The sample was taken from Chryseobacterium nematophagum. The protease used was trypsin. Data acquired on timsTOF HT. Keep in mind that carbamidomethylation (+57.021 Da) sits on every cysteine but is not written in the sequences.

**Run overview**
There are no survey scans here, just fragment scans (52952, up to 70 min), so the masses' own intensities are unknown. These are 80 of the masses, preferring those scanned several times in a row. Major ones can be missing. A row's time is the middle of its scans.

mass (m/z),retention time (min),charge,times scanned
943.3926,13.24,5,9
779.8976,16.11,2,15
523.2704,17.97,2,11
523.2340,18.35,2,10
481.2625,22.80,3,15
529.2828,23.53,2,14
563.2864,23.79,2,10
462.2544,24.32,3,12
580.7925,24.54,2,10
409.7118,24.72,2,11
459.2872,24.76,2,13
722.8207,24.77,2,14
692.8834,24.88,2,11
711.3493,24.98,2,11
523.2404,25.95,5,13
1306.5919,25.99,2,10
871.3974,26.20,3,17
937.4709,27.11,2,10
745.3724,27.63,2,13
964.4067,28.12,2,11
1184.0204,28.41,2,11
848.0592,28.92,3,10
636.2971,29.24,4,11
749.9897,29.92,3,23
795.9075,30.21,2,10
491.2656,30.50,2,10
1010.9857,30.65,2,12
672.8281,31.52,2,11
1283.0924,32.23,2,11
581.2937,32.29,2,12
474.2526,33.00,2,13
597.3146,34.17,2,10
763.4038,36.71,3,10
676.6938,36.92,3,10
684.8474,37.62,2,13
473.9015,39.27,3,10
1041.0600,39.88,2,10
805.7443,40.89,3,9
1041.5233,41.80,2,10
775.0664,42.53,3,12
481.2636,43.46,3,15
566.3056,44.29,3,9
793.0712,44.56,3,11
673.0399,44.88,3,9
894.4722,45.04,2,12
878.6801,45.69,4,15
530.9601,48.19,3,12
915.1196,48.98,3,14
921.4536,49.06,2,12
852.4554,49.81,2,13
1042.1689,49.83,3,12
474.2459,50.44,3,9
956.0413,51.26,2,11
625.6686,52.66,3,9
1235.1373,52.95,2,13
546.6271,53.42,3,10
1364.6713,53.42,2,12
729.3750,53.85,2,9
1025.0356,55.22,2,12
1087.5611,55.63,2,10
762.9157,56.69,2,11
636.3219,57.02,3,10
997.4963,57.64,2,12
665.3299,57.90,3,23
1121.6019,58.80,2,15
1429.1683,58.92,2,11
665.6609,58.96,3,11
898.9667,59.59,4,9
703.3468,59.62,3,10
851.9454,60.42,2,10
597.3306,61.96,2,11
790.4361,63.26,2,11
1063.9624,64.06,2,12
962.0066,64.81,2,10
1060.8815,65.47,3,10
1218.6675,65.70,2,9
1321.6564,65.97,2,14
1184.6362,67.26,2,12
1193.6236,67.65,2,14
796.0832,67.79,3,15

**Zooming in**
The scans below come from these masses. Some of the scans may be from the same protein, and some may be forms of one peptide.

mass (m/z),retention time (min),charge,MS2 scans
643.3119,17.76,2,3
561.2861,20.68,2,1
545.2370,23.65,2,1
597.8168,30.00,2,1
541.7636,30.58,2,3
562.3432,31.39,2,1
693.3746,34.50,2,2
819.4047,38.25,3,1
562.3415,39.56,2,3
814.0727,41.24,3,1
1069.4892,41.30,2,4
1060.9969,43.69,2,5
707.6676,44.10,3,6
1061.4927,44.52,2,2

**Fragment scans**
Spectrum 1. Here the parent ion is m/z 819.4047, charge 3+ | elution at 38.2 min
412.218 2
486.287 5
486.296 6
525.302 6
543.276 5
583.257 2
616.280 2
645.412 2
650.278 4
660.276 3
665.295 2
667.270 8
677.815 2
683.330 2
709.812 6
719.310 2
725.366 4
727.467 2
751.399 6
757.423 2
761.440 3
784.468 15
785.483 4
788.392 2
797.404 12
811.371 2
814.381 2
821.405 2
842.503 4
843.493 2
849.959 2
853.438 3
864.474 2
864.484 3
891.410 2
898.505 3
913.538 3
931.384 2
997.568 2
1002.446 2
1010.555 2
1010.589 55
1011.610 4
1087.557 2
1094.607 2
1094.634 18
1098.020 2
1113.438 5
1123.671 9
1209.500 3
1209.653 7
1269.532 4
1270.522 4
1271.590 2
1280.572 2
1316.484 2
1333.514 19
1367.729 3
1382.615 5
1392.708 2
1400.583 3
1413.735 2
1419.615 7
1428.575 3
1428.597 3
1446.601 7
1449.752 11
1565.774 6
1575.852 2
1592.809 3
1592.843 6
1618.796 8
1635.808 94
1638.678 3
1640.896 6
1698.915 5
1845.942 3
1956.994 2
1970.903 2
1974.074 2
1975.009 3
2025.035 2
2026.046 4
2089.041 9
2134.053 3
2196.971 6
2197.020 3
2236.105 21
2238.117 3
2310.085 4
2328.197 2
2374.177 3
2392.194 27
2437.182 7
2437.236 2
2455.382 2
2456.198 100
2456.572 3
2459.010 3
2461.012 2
Fragment assignments:
ion	m/z
y(4)	486.296
y(6)	727.467
y(7)	842.503
y(8)	913.538
y(9)	1010.589
y(10)	1123.671
y(13)++	757.423
y(15)	1698.915
y(15)++	849.959
y(16)	1845.942
y(18)	2089.041
y(19)	2236.105
b(11)	1333.514
b(11)++	667.270
b(12)	1446.601
b(17)	1970.903
b(19)	2196.971
b(20)	2310.085
y(12)-H2O	1367.729
y(17)-NH3	1956.994
y(18)-CH4SO	2025.035
b(11)-NH3	1316.484
b(12)-CH4SO	1382.615
b(12)-H2O	1428.597
precursor	2456.198
int PADK	412.218
int PADKI	525.302
y(18)-CH4SO 13C	2026.046
Leading candidate: GYFDQM[Oxidation]GQKM[Oxidation]DIPADKIPELK (confidence 99%)
From: Outer membrane lipoprotein carrier protein LolA (D1632_06185, A0A3M7LCP9)

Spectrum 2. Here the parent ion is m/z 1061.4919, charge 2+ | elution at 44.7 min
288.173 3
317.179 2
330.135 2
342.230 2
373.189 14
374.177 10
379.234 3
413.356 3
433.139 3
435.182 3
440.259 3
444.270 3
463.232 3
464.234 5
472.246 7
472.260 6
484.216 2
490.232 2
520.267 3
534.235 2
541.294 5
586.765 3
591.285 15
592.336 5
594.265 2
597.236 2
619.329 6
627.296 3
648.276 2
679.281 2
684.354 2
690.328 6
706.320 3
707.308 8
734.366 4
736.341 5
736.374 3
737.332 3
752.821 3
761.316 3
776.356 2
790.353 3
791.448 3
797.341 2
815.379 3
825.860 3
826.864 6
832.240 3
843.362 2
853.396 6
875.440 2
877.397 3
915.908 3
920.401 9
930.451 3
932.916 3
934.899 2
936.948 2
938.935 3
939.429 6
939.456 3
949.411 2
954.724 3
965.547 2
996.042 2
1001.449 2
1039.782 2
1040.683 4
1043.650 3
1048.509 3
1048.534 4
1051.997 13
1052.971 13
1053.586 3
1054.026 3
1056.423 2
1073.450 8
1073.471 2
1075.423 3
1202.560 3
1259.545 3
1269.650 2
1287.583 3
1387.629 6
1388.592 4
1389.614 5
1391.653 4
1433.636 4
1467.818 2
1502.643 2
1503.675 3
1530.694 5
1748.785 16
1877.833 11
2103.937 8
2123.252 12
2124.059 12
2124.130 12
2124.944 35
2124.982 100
Fragment assignments:
ion	m/z
y(4)	463.232
y(5)	591.285
y(6)	706.320
y(7)	853.396
y(9)	1073.471
y(12)	1387.629
y(13)	1502.643
y(15)	1748.785
y(16)++	938.935
b(3)	373.189
b(4)	472.260
b(5)	619.329
b(6)	734.366
b(8)	920.401
b(9)	1048.509
b(13)	1530.694
precursor-H2O++	1051.997
int QVFD	490.232
y(16)++ 13C	939.429
Leading candidate: MIQVFDGEKGYFDQMGQK with an M+1 precursor (confidence 90%)
From: Outer membrane lipoprotein carrier protein LolA (D1632_06185, A0A3M7LCP9)

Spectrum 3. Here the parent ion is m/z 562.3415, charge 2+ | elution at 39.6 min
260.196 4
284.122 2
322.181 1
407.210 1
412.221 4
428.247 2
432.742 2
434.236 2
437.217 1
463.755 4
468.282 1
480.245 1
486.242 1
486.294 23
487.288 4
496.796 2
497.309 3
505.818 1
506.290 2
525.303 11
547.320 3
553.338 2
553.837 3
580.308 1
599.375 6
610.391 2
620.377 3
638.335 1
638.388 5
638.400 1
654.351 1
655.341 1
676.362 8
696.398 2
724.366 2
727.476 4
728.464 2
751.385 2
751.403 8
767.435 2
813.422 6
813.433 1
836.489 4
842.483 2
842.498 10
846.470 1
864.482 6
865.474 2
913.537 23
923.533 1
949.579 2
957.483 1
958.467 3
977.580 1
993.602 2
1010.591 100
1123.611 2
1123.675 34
Compared with scan 1, this peptide measures about 1332.52 Da lighter. Recurring here: scan 1's y(4), y(6), y(7), y(8) and y(9). Moved by the same mass: that scan's b(17) to 638.388 (b(6) here), b(20) to 977.580 (b(9) here).
Fragment assignments:
ion	m/z
y(2)	260.196
y(4)	486.294
y(5)	599.375
y(6)	727.476
y(7)	842.498
y(8)	913.537
y(9)	1010.591
b(5)	525.303
b(6)	638.388
b(8)	864.482
b(8)++	432.742
b(9)	977.580
y(4)-H2O	468.282
y(9)-H2O++	496.796
b(6)-H2O	620.377
b(8)-H2O	846.470
a(5)	497.309
a(6)	610.391
a(8)	836.489
precursor-H2O++	553.338
precursor-NH3++	553.837
precursor	1123.675
int PAD	284.122
int PADK	412.221
Leading candidate: IPADKIPELK (confidence 99%)
From: Outer membrane lipoprotein carrier protein LolA (D1632_06185, A0A3M7LCP9)

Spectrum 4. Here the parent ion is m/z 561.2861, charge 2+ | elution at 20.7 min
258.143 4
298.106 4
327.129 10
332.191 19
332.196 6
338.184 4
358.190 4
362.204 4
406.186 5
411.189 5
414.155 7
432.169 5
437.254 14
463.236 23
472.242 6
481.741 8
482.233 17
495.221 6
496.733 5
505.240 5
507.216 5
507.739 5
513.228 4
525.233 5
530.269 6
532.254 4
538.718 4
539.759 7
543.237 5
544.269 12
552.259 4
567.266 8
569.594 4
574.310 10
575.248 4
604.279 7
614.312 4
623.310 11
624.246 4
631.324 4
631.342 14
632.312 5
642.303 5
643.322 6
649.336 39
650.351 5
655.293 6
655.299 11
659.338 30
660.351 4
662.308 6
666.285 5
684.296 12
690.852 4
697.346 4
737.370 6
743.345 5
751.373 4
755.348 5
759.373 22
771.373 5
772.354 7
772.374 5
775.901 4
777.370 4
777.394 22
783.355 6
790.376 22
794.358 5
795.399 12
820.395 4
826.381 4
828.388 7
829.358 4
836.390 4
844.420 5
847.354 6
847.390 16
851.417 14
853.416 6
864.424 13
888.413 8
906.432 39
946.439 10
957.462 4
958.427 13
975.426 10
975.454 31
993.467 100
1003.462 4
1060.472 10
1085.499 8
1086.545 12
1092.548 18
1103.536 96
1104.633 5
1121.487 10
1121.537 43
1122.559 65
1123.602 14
Fragment assignments:
ion	m/z
y(3)	332.191
y(4)	463.236
y(6)	649.336
y(7)	777.394
y(8)	906.432
y(9)	993.467
b(6)	659.338
b(7)	790.376
b(8)	847.390
b(9)	975.454
y(2)-NH3	258.143
y(6)-H2O	631.324
y(6)-NH3	632.312
y(7)-H2O	759.373
y(8)-H2O	888.413
b(5)-NH3	543.237
b(6)-NH3	642.303
b(7)-H2O	772.374
b(9)-H2O	957.462
b(9)-NH3	958.427
a(6)	631.342
int SEQS	432.169
Leading candidate: KSEQSVMGQK (confidence 99%)
From: Outer membrane lipoprotein carrier protein LolA (D1632_06185, A0A3M7LCP9)

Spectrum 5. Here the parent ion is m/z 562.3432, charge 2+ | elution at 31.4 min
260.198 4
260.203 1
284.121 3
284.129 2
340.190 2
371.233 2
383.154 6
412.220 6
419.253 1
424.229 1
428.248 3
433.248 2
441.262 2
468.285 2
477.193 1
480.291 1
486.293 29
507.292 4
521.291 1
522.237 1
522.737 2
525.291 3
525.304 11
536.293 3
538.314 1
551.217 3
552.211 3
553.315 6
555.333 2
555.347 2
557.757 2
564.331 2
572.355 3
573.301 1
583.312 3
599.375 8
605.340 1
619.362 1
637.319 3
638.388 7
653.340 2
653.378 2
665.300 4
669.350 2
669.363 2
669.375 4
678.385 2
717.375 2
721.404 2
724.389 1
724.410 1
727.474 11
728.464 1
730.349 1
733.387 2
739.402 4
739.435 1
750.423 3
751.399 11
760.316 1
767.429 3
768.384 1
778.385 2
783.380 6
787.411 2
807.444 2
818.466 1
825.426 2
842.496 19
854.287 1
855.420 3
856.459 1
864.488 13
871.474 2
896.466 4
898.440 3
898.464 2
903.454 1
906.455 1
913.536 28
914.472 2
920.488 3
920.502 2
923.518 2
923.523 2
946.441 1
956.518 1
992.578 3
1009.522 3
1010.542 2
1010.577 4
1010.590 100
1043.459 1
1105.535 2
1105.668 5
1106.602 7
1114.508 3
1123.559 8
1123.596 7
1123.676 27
Same precursor as scan 3, but 8 min earlier. Recurring here: that scan's b(8), y(2), y(4), y(5), y(6), y(7), y(8) and y(9).
Fragment assignments:
ion	m/z
y(2)	260.198
y(4)	486.293
y(5)	599.375
y(6)	727.474
y(7)	842.496
y(8)	913.536
y(9)	1010.590
b(5)	525.304
b(6)	638.388
b(8)	864.488
y(3)-H2O	371.233
y(4)-H2O	468.285
y(9)-H2O	992.578
b(5)-H2O	507.292
b(8)-NH3++	424.229
precursor	1123.676
int IPE	340.190
int PADK	412.220
Leading candidate: IPADKIPELK (confidence 99%)
From: Outer membrane lipoprotein carrier protein LolA (D1632_06185, A0A3M7LCP9)

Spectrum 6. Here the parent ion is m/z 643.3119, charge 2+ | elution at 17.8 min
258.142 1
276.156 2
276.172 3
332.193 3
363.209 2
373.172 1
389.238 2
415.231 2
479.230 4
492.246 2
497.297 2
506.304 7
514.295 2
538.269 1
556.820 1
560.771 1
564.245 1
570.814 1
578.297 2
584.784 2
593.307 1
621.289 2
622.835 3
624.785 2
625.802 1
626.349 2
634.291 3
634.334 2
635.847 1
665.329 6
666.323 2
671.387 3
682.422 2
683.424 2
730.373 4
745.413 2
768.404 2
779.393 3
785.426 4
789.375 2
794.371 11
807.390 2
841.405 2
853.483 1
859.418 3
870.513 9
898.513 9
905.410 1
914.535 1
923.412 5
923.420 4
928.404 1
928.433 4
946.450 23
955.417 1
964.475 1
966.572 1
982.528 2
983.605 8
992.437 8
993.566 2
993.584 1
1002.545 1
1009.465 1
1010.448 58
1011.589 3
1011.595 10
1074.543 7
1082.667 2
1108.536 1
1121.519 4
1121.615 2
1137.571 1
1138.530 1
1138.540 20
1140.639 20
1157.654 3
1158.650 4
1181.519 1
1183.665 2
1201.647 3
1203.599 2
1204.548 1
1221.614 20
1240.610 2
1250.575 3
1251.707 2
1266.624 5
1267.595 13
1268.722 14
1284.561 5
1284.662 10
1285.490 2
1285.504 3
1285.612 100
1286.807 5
Fragment assignments:
ion	m/z
y(3)	332.193
y(4)	479.230
y(5)	578.297
y(6)	665.329
y(7)	794.371
y(8)	923.412
y(9)	1010.448
y(10)	1138.540
b(2)	276.172
b(4)	492.246
b(5)	621.289
b(7)	807.390
y(2)-NH3	258.142
y(4)-CH4SO	415.231
y(5)-CH4SO	514.295
y(7)-CH4SO	730.373
y(8)-CH4SO	859.418
y(8)-H2O	905.410
y(9)-CH4SO	946.450
y(9)-H2O	992.437
y(10)-CH4SO	1074.543
y(10)-NH3	1121.519
y(10)-H2O++	560.771
b(7)-H2O	789.375
a(7)	779.393
precursor	1285.612
Leading candidate: FKSEQ[Deamidated]SVM[Oxidation]GQK (confidence 99%)
From: Outer membrane lipoprotein carrier protein LolA (D1632_06185, A0A3M7LCP9)

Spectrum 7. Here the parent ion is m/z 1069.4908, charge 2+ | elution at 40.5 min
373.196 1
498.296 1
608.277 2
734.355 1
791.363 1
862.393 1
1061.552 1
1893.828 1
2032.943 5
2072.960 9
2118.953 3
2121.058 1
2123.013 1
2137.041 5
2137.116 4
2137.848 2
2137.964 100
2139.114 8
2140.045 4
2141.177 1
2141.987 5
Fragment assignments:
ion	m/z
y(5)	608.277
y(16)	1893.828
b(3)	373.196
b(6)	734.355
b(7)	791.363
precursor	2137.964
Leading candidate: MIQVFDGEKGYFDQ[Deamidated]M[Oxidation]GQK (confidence 40%); alternatively MIQVFDGEKGYFDQM[Oxidation]GQ[Deamidated]K (confidence 35%); alternatively MIQVFDGEKGYFDQM[Oxidation]GQK with an M+1 precursor (confidence 5%)
From: Outer membrane lipoprotein carrier protein LolA (D1632_06185, A0A3M7LCP9), if the peptide is right

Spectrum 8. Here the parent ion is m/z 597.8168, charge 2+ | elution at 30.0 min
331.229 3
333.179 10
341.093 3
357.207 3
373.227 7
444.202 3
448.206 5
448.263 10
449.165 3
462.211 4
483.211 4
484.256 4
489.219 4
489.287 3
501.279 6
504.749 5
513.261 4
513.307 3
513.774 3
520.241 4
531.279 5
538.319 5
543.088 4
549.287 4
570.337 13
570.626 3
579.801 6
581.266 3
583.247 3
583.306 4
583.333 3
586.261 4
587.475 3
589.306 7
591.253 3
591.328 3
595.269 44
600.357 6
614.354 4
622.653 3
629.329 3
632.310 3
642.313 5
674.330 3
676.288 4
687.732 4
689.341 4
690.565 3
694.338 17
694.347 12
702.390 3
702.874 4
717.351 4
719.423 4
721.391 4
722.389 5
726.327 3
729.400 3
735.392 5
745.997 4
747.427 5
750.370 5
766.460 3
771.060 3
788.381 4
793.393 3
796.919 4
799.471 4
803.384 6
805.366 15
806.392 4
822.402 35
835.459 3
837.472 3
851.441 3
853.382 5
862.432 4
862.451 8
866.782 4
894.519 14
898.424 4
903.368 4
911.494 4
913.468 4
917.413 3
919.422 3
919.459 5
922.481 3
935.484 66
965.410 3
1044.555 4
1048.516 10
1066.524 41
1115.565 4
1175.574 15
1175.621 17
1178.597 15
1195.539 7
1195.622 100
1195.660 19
Fragment assignments:
ion	m/z
y(3)	333.179
y(4)	448.206
y(5)	595.269
y(6)	694.338
y(7)	822.402
y(8)	935.484
y(9)	1066.524
b(3)	373.227
b(4)	501.279
b(5)	600.357
b(6)	747.427
b(7)	862.451
b(8)	919.459
b(9)	1048.516
y(7)-NH3	805.366
b(4)-NH3	484.256
b(5)-NH3	583.333
b(6)-H2O	729.400
a(6)	719.423
precursor-NH3++	589.306
int FDGE	449.165
Leading candidate: KMIQVFDGEK (confidence 99%)
From: Outer membrane lipoprotein carrier protein LolA (D1632_06185, A0A3M7LCP9)

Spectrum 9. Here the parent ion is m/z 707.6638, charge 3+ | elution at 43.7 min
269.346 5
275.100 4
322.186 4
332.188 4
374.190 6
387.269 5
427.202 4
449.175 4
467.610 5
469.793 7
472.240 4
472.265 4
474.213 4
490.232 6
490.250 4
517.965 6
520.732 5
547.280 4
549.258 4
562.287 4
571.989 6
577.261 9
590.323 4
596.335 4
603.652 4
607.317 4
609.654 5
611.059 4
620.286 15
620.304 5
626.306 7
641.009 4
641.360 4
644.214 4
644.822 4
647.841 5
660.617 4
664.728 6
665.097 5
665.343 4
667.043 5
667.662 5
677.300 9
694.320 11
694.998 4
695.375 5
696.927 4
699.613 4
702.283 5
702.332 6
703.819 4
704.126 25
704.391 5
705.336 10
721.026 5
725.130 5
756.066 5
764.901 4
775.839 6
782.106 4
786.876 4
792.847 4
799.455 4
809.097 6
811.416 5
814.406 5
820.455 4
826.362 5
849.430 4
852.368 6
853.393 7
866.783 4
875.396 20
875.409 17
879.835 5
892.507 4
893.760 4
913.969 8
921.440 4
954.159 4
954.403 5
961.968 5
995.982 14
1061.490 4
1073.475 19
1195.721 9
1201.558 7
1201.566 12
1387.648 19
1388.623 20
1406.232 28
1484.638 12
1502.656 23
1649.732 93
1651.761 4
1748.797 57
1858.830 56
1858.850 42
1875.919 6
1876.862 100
Fragment assignments:
ion	m/z
y(3)	332.188
y(7)	853.393
y(7)++	427.202
y(9)	1073.475
y(10)	1201.566
y(12)	1387.648
y(12)++	694.320
y(13)	1502.656
y(14)	1649.732
y(15)	1748.797
y(16)	1876.862
b(4)	472.265
y(13)-H2O	1484.638
y(16)-H2O	1858.850
int QVFD	490.232
Leading candidate: MIQVFDGEKGYFDQMGQK (confidence 99%)
From: Outer membrane lipoprotein carrier protein LolA (D1632_06185, A0A3M7LCP9)

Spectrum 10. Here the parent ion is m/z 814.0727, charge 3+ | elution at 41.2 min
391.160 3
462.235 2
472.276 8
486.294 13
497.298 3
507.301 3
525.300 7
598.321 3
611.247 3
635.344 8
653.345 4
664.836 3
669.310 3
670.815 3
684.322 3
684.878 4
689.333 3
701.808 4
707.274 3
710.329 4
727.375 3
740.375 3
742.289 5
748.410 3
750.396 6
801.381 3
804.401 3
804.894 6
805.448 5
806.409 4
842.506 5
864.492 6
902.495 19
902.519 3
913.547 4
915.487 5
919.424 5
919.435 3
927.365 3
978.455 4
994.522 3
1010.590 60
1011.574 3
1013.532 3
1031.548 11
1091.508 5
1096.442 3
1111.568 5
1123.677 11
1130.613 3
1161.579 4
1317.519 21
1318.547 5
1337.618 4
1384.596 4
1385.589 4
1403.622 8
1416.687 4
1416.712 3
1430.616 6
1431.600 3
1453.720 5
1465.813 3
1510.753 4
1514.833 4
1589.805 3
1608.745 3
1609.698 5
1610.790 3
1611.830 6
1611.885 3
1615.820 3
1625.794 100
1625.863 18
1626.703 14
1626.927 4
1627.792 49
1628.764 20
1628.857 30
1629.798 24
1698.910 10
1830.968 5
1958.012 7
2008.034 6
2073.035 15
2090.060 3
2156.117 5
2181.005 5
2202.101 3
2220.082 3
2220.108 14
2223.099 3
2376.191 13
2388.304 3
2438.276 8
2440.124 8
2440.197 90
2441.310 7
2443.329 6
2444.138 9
Compared with scan 1, this peptide measures about 16.00 Da lighter. Recurring here: that scan's y(4), y(7), y(8), y(9), y(10) and y(15). Moved by the same mass: that scan's b(11) to 1317.519, b(12) to 1430.616, b(19) to 2181.005, y(18) to 2073.035, y(19) to 2220.108.
Fragment assignments:
ion	m/z
y(4)	486.294
y(7)	842.506
y(8)	913.547
y(9)	1010.590
y(10)	1123.677
y(15)	1698.910
y(16)++	915.487
y(17)	1958.012
y(18)	2073.035
y(19)	2220.108
b(5)	611.247
b(6)	742.289
b(8)	927.365
b(11)	1317.519
b(12)	1430.616
b(19)	2181.005
y(13)-H2O++	748.410
y(19)-CH4SO	2156.117
y(19)-H2O	2202.101
precursor	2440.197
int FDQ	391.160
int PADKI	525.300
Leading candidate: GYFDQMGQKM[Oxidation]DIPADKIPELK (confidence 99%)
From: Outer membrane lipoprotein carrier protein LolA (D1632_06185, A0A3M7LCP9)
Probably mixed in: LVGDNVEPGIYPIDK, charge 2, m/z 814.93; its peaks: y(4) 472.276, b(6) 598.321, y(5) 635.344, y(7) 805.448, y(8) 902.495, b(10) 994.522, y(9) 1031.548, y(10) 1130.613, y(13) 1416.712

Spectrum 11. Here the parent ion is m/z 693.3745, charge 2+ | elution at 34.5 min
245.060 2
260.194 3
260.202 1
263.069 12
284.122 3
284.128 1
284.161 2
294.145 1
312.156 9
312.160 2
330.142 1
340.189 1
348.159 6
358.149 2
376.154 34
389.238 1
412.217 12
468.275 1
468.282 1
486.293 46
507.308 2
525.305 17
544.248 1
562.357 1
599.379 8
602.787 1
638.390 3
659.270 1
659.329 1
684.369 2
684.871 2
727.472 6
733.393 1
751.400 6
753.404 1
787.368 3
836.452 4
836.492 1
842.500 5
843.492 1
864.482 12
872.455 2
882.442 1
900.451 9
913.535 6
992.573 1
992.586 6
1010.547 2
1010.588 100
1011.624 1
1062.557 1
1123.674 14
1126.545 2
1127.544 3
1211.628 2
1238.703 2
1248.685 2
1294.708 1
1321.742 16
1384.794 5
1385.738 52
Relative to scan 10, this peptide measures about 1054.46 Da lighter. Shared peaks include scan 10's y(4), y(7), y(8), y(9) and y(10). Shifted by that mass: scan 10's b(12) to 376.154 (b(3) here), b(19) to 1126.545 (b(10) here).
Fragment assignments:
ion	m/z
y(2)	260.194
y(3)	389.238
y(4)	486.293
y(5)	599.379
y(6)	727.472
y(7)	842.500
y(8)	913.535
y(9)	1010.588
y(10)	1123.674
y(11)	1238.703
b(2)	263.069
b(3)	376.154
b(5)	544.248
b(6)	659.270
b(7)	787.368
b(8)	900.451
b(10)	1126.545
y(4)-H2O	468.282
y(9)-H2O	992.573
b(2)-H2O	245.060
b(3)-CH4SO	312.156
b(8)-CH4SO	836.452
b(8)-H2O	882.442
a(3)	348.159
a(8)	872.455
precursor-H2O++	684.369
precursor	1385.738
int PAD	284.122
int IPE	340.189
int PADK	412.217
int PADKI	525.305
precursor-H2O++ 13C	684.871
b(10) 13C	1127.544
Leading candidate: M[Oxidation]DIPADKIPELK (confidence 99%)
From: Outer membrane lipoprotein carrier protein LolA (D1632_06185, A0A3M7LCP9)

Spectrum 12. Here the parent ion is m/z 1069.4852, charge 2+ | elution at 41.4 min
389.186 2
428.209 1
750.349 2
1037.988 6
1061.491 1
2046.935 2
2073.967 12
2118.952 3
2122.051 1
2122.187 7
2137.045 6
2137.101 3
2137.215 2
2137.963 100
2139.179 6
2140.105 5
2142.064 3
Fragment assignments:
ion	m/z
b(3)	389.186
b(6)	750.349
precursor	2137.963
Leading candidate: M[Oxidation]IQVFDGEKGYFDQ[Deamidated]MGQK (confidence 20%); alternatively M[Oxidation]IQVFDGEKGYFDQMGQ[Deamidated]K (confidence 20%); alternatively M[Oxidation]IQVFDGEKGYFDQMGQK with an M+1 precursor (confidence 10%)
From: Outer membrane lipoprotein carrier protein LolA (D1632_06185, A0A3M7LCP9), if the peptide is right

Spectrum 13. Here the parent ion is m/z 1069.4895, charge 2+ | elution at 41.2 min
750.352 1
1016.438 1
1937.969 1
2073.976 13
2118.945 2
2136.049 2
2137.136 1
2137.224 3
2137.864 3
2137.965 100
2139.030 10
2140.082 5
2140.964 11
Fragment assignments:
ion	m/z
y(8)	1016.438
b(6)	750.352
Leading candidate: M[Oxidation]IQVFDGEKGYFDQMGQK with an M+1 precursor (confidence 45%)
From: Outer membrane lipoprotein carrier protein LolA (D1632_06185, A0A3M7LCP9), if the peptide is right

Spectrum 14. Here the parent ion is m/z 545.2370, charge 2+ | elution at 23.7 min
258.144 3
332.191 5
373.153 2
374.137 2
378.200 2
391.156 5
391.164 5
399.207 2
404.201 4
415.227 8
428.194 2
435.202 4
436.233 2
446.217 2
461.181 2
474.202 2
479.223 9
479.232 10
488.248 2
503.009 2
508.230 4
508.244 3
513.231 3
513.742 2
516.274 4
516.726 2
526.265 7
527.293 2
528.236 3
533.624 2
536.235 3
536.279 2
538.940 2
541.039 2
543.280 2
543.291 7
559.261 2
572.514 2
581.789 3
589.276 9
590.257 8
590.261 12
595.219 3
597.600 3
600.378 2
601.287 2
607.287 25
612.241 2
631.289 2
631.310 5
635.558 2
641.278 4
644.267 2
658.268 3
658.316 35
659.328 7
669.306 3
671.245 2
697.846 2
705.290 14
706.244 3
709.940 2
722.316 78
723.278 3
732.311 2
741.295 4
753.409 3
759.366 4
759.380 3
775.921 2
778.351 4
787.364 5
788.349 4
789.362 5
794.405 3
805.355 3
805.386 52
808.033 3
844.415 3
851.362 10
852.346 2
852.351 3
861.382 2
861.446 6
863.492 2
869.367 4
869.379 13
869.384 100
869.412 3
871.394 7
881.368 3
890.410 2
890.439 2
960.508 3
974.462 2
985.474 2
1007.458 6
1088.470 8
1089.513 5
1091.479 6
Compared with scan 10, this peptide measures about 1350.74 Da lighter. Shifted by that mass: that scan's y(17) to 607.287 (y(5) here), y(18) to 722.316 (y(6) here), y(19) to 869.384 (y(7) here).
Fragment assignments:
ion	m/z
y(3)	332.191
y(4)	479.232
y(5)	607.287
y(6)	722.316
y(7)	869.384
y(7)++	435.202
y(8)++	516.726
y(2)-NH3	258.144
y(5)-CH4SO	543.291
y(5)-NH3	590.261
y(6)-CH4SO	658.316
y(6)-NH3	705.290
y(7)-CH4SO	805.386
y(7)-H2O	851.362
y(7)-NH3	852.351
precursor-H2O++	536.235
int FDQ	391.164
int QM[Oxidation]GQ	461.181
Leading candidate: GYFDQM[Oxidation]GQK (confidence 99%)
From: Outer membrane lipoprotein carrier protein LolA (D1632_06185, A0A3M7LCP9)

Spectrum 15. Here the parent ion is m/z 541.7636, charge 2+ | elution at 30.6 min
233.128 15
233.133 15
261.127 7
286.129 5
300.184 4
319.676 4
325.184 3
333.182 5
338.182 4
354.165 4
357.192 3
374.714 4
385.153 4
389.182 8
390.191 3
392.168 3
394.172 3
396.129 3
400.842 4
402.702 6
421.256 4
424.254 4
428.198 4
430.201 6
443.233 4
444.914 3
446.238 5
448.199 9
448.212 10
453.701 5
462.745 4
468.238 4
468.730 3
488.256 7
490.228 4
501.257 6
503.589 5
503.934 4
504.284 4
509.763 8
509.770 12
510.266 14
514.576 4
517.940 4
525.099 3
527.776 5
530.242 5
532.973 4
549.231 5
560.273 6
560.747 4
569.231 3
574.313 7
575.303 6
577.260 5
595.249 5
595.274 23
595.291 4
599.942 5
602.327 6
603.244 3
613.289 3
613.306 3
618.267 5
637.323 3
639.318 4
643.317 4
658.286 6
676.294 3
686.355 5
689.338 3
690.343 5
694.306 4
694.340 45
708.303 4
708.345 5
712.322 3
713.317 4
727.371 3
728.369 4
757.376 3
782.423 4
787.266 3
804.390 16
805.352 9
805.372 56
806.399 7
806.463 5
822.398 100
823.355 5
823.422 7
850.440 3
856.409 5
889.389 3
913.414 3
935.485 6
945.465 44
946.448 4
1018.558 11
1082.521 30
Compared with scan 8, this peptide measures about 112.11 Da lighter. Recurring here: scan 8's y(3), y(4), y(5), y(6), y(7) and y(8). Moved by the same mass: that scan's b(3) to 261.127 (b(2) here), b(4) to 389.182 (b(3) here), b(5) to 488.256 (b(4) here).
Fragment assignments:
ion	m/z
y(3)	333.182
y(4)	448.199
y(5)	595.274
y(6)	694.340
y(7)	822.398
y(8)	935.485
y(8)++	468.238
b(2)	261.127
b(3)	389.182
b(4)	488.256
y(4)-H2O	430.201
y(5)-H2O	577.260
y(7)-H2O	804.390
y(7)-NH3	805.372
y(7)-H2O++	402.702
b(4)-CH4SO	424.254
b(6)-CH4SO	686.355
a(2)	233.133
precursor-CH4SO++	509.763
precursor	1082.521
int QVFD	490.228
Leading candidate: M[Oxidation]IQVFDGEK (confidence 99%)
From: Outer membrane lipoprotein carrier protein LolA (D1632_06185, A0A3M7LCP9)

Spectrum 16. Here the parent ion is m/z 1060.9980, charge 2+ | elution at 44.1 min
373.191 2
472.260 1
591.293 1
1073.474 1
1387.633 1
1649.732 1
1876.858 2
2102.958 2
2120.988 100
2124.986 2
The same neutral mass as scan 9, at another charge and at about the same time. Recurring here: that scan's b(4), y(9), y(12), y(14) and y(16).
Fragment assignments:
ion	m/z
y(5)	591.293
y(9)	1073.474
y(12)	1387.633
y(14)	1649.732
y(16)	1876.858
b(3)	373.191
b(4)	472.260
precursor	2120.988
Leading candidate: MIQVFDGEKGYFDQMGQK (confidence 90%)
From: Outer membrane lipoprotein carrier protein LolA (D1632_06185, A0A3M7LCP9)

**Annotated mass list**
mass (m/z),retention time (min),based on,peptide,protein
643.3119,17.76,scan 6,FKSEQ[Deamidated]SVM[Oxidation]GQK,Outer membrane lipoprotein carrier protein LolA (A0A3M7LCP9)
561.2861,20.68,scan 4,KSEQSVMGQK,Outer membrane lipoprotein carrier protein LolA (A0A3M7LCP9)
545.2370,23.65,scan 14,GYFDQM[Oxidation]GQK,Outer membrane lipoprotein carrier protein LolA (A0A3M7LCP9)
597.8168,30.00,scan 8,KMIQVFDGEK,Outer membrane lipoprotein carrier protein LolA (A0A3M7LCP9)
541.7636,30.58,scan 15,M[Oxidation]IQVFDGEK,Outer membrane lipoprotein carrier protein LolA (A0A3M7LCP9)
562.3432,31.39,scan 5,IPADKIPELK,Outer membrane lipoprotein carrier protein LolA (A0A3M7LCP9)
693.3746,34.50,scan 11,M[Oxidation]DIPADKIPELK,Outer membrane lipoprotein carrier protein LolA (A0A3M7LCP9)
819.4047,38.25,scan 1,GYFDQM[Oxidation]GQKM[Oxidation]DIPADKIPELK,Outer membrane lipoprotein carrier protein LolA (A0A3M7LCP9)
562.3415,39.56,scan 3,IPADKIPELK,Outer membrane lipoprotein carrier protein LolA (A0A3M7LCP9)
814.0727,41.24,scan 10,GYFDQMGQKM[Oxidation]DIPADKIPELK,Outer membrane lipoprotein carrier protein LolA (A0A3M7LCP9)
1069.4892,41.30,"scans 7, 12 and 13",M[Oxidation]IQVFDGEKGYFDQMGQK with an M+1 precursor (only a guess),"Outer membrane lipoprotein carrier protein LolA (A0A3M7LCP9), if the peptide is right"
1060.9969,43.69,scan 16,MIQVFDGEKGYFDQMGQK,Outer membrane lipoprotein carrier protein LolA (A0A3M7LCP9)
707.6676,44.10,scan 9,MIQVFDGEKGYFDQMGQK,Outer membrane lipoprotein carrier protein LolA (A0A3M7LCP9)
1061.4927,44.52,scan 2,MIQVFDGEKGYFDQMGQK with an M+1 precursor,Outer membrane lipoprotein carrier protein LolA (A0A3M7LCP9)

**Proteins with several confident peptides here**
- Scans 1, 2, 3, 4, 5, 6, 8, 9, 10, 11, 14, 15 and 16: 9 peptides of Outer membrane lipoprotein carrier protein LolA (D1632_06185, A0A3M7LCP9). These scans cover residues 85-125 of its 227 residues. Scans 7, 12 and 13 may belong here too.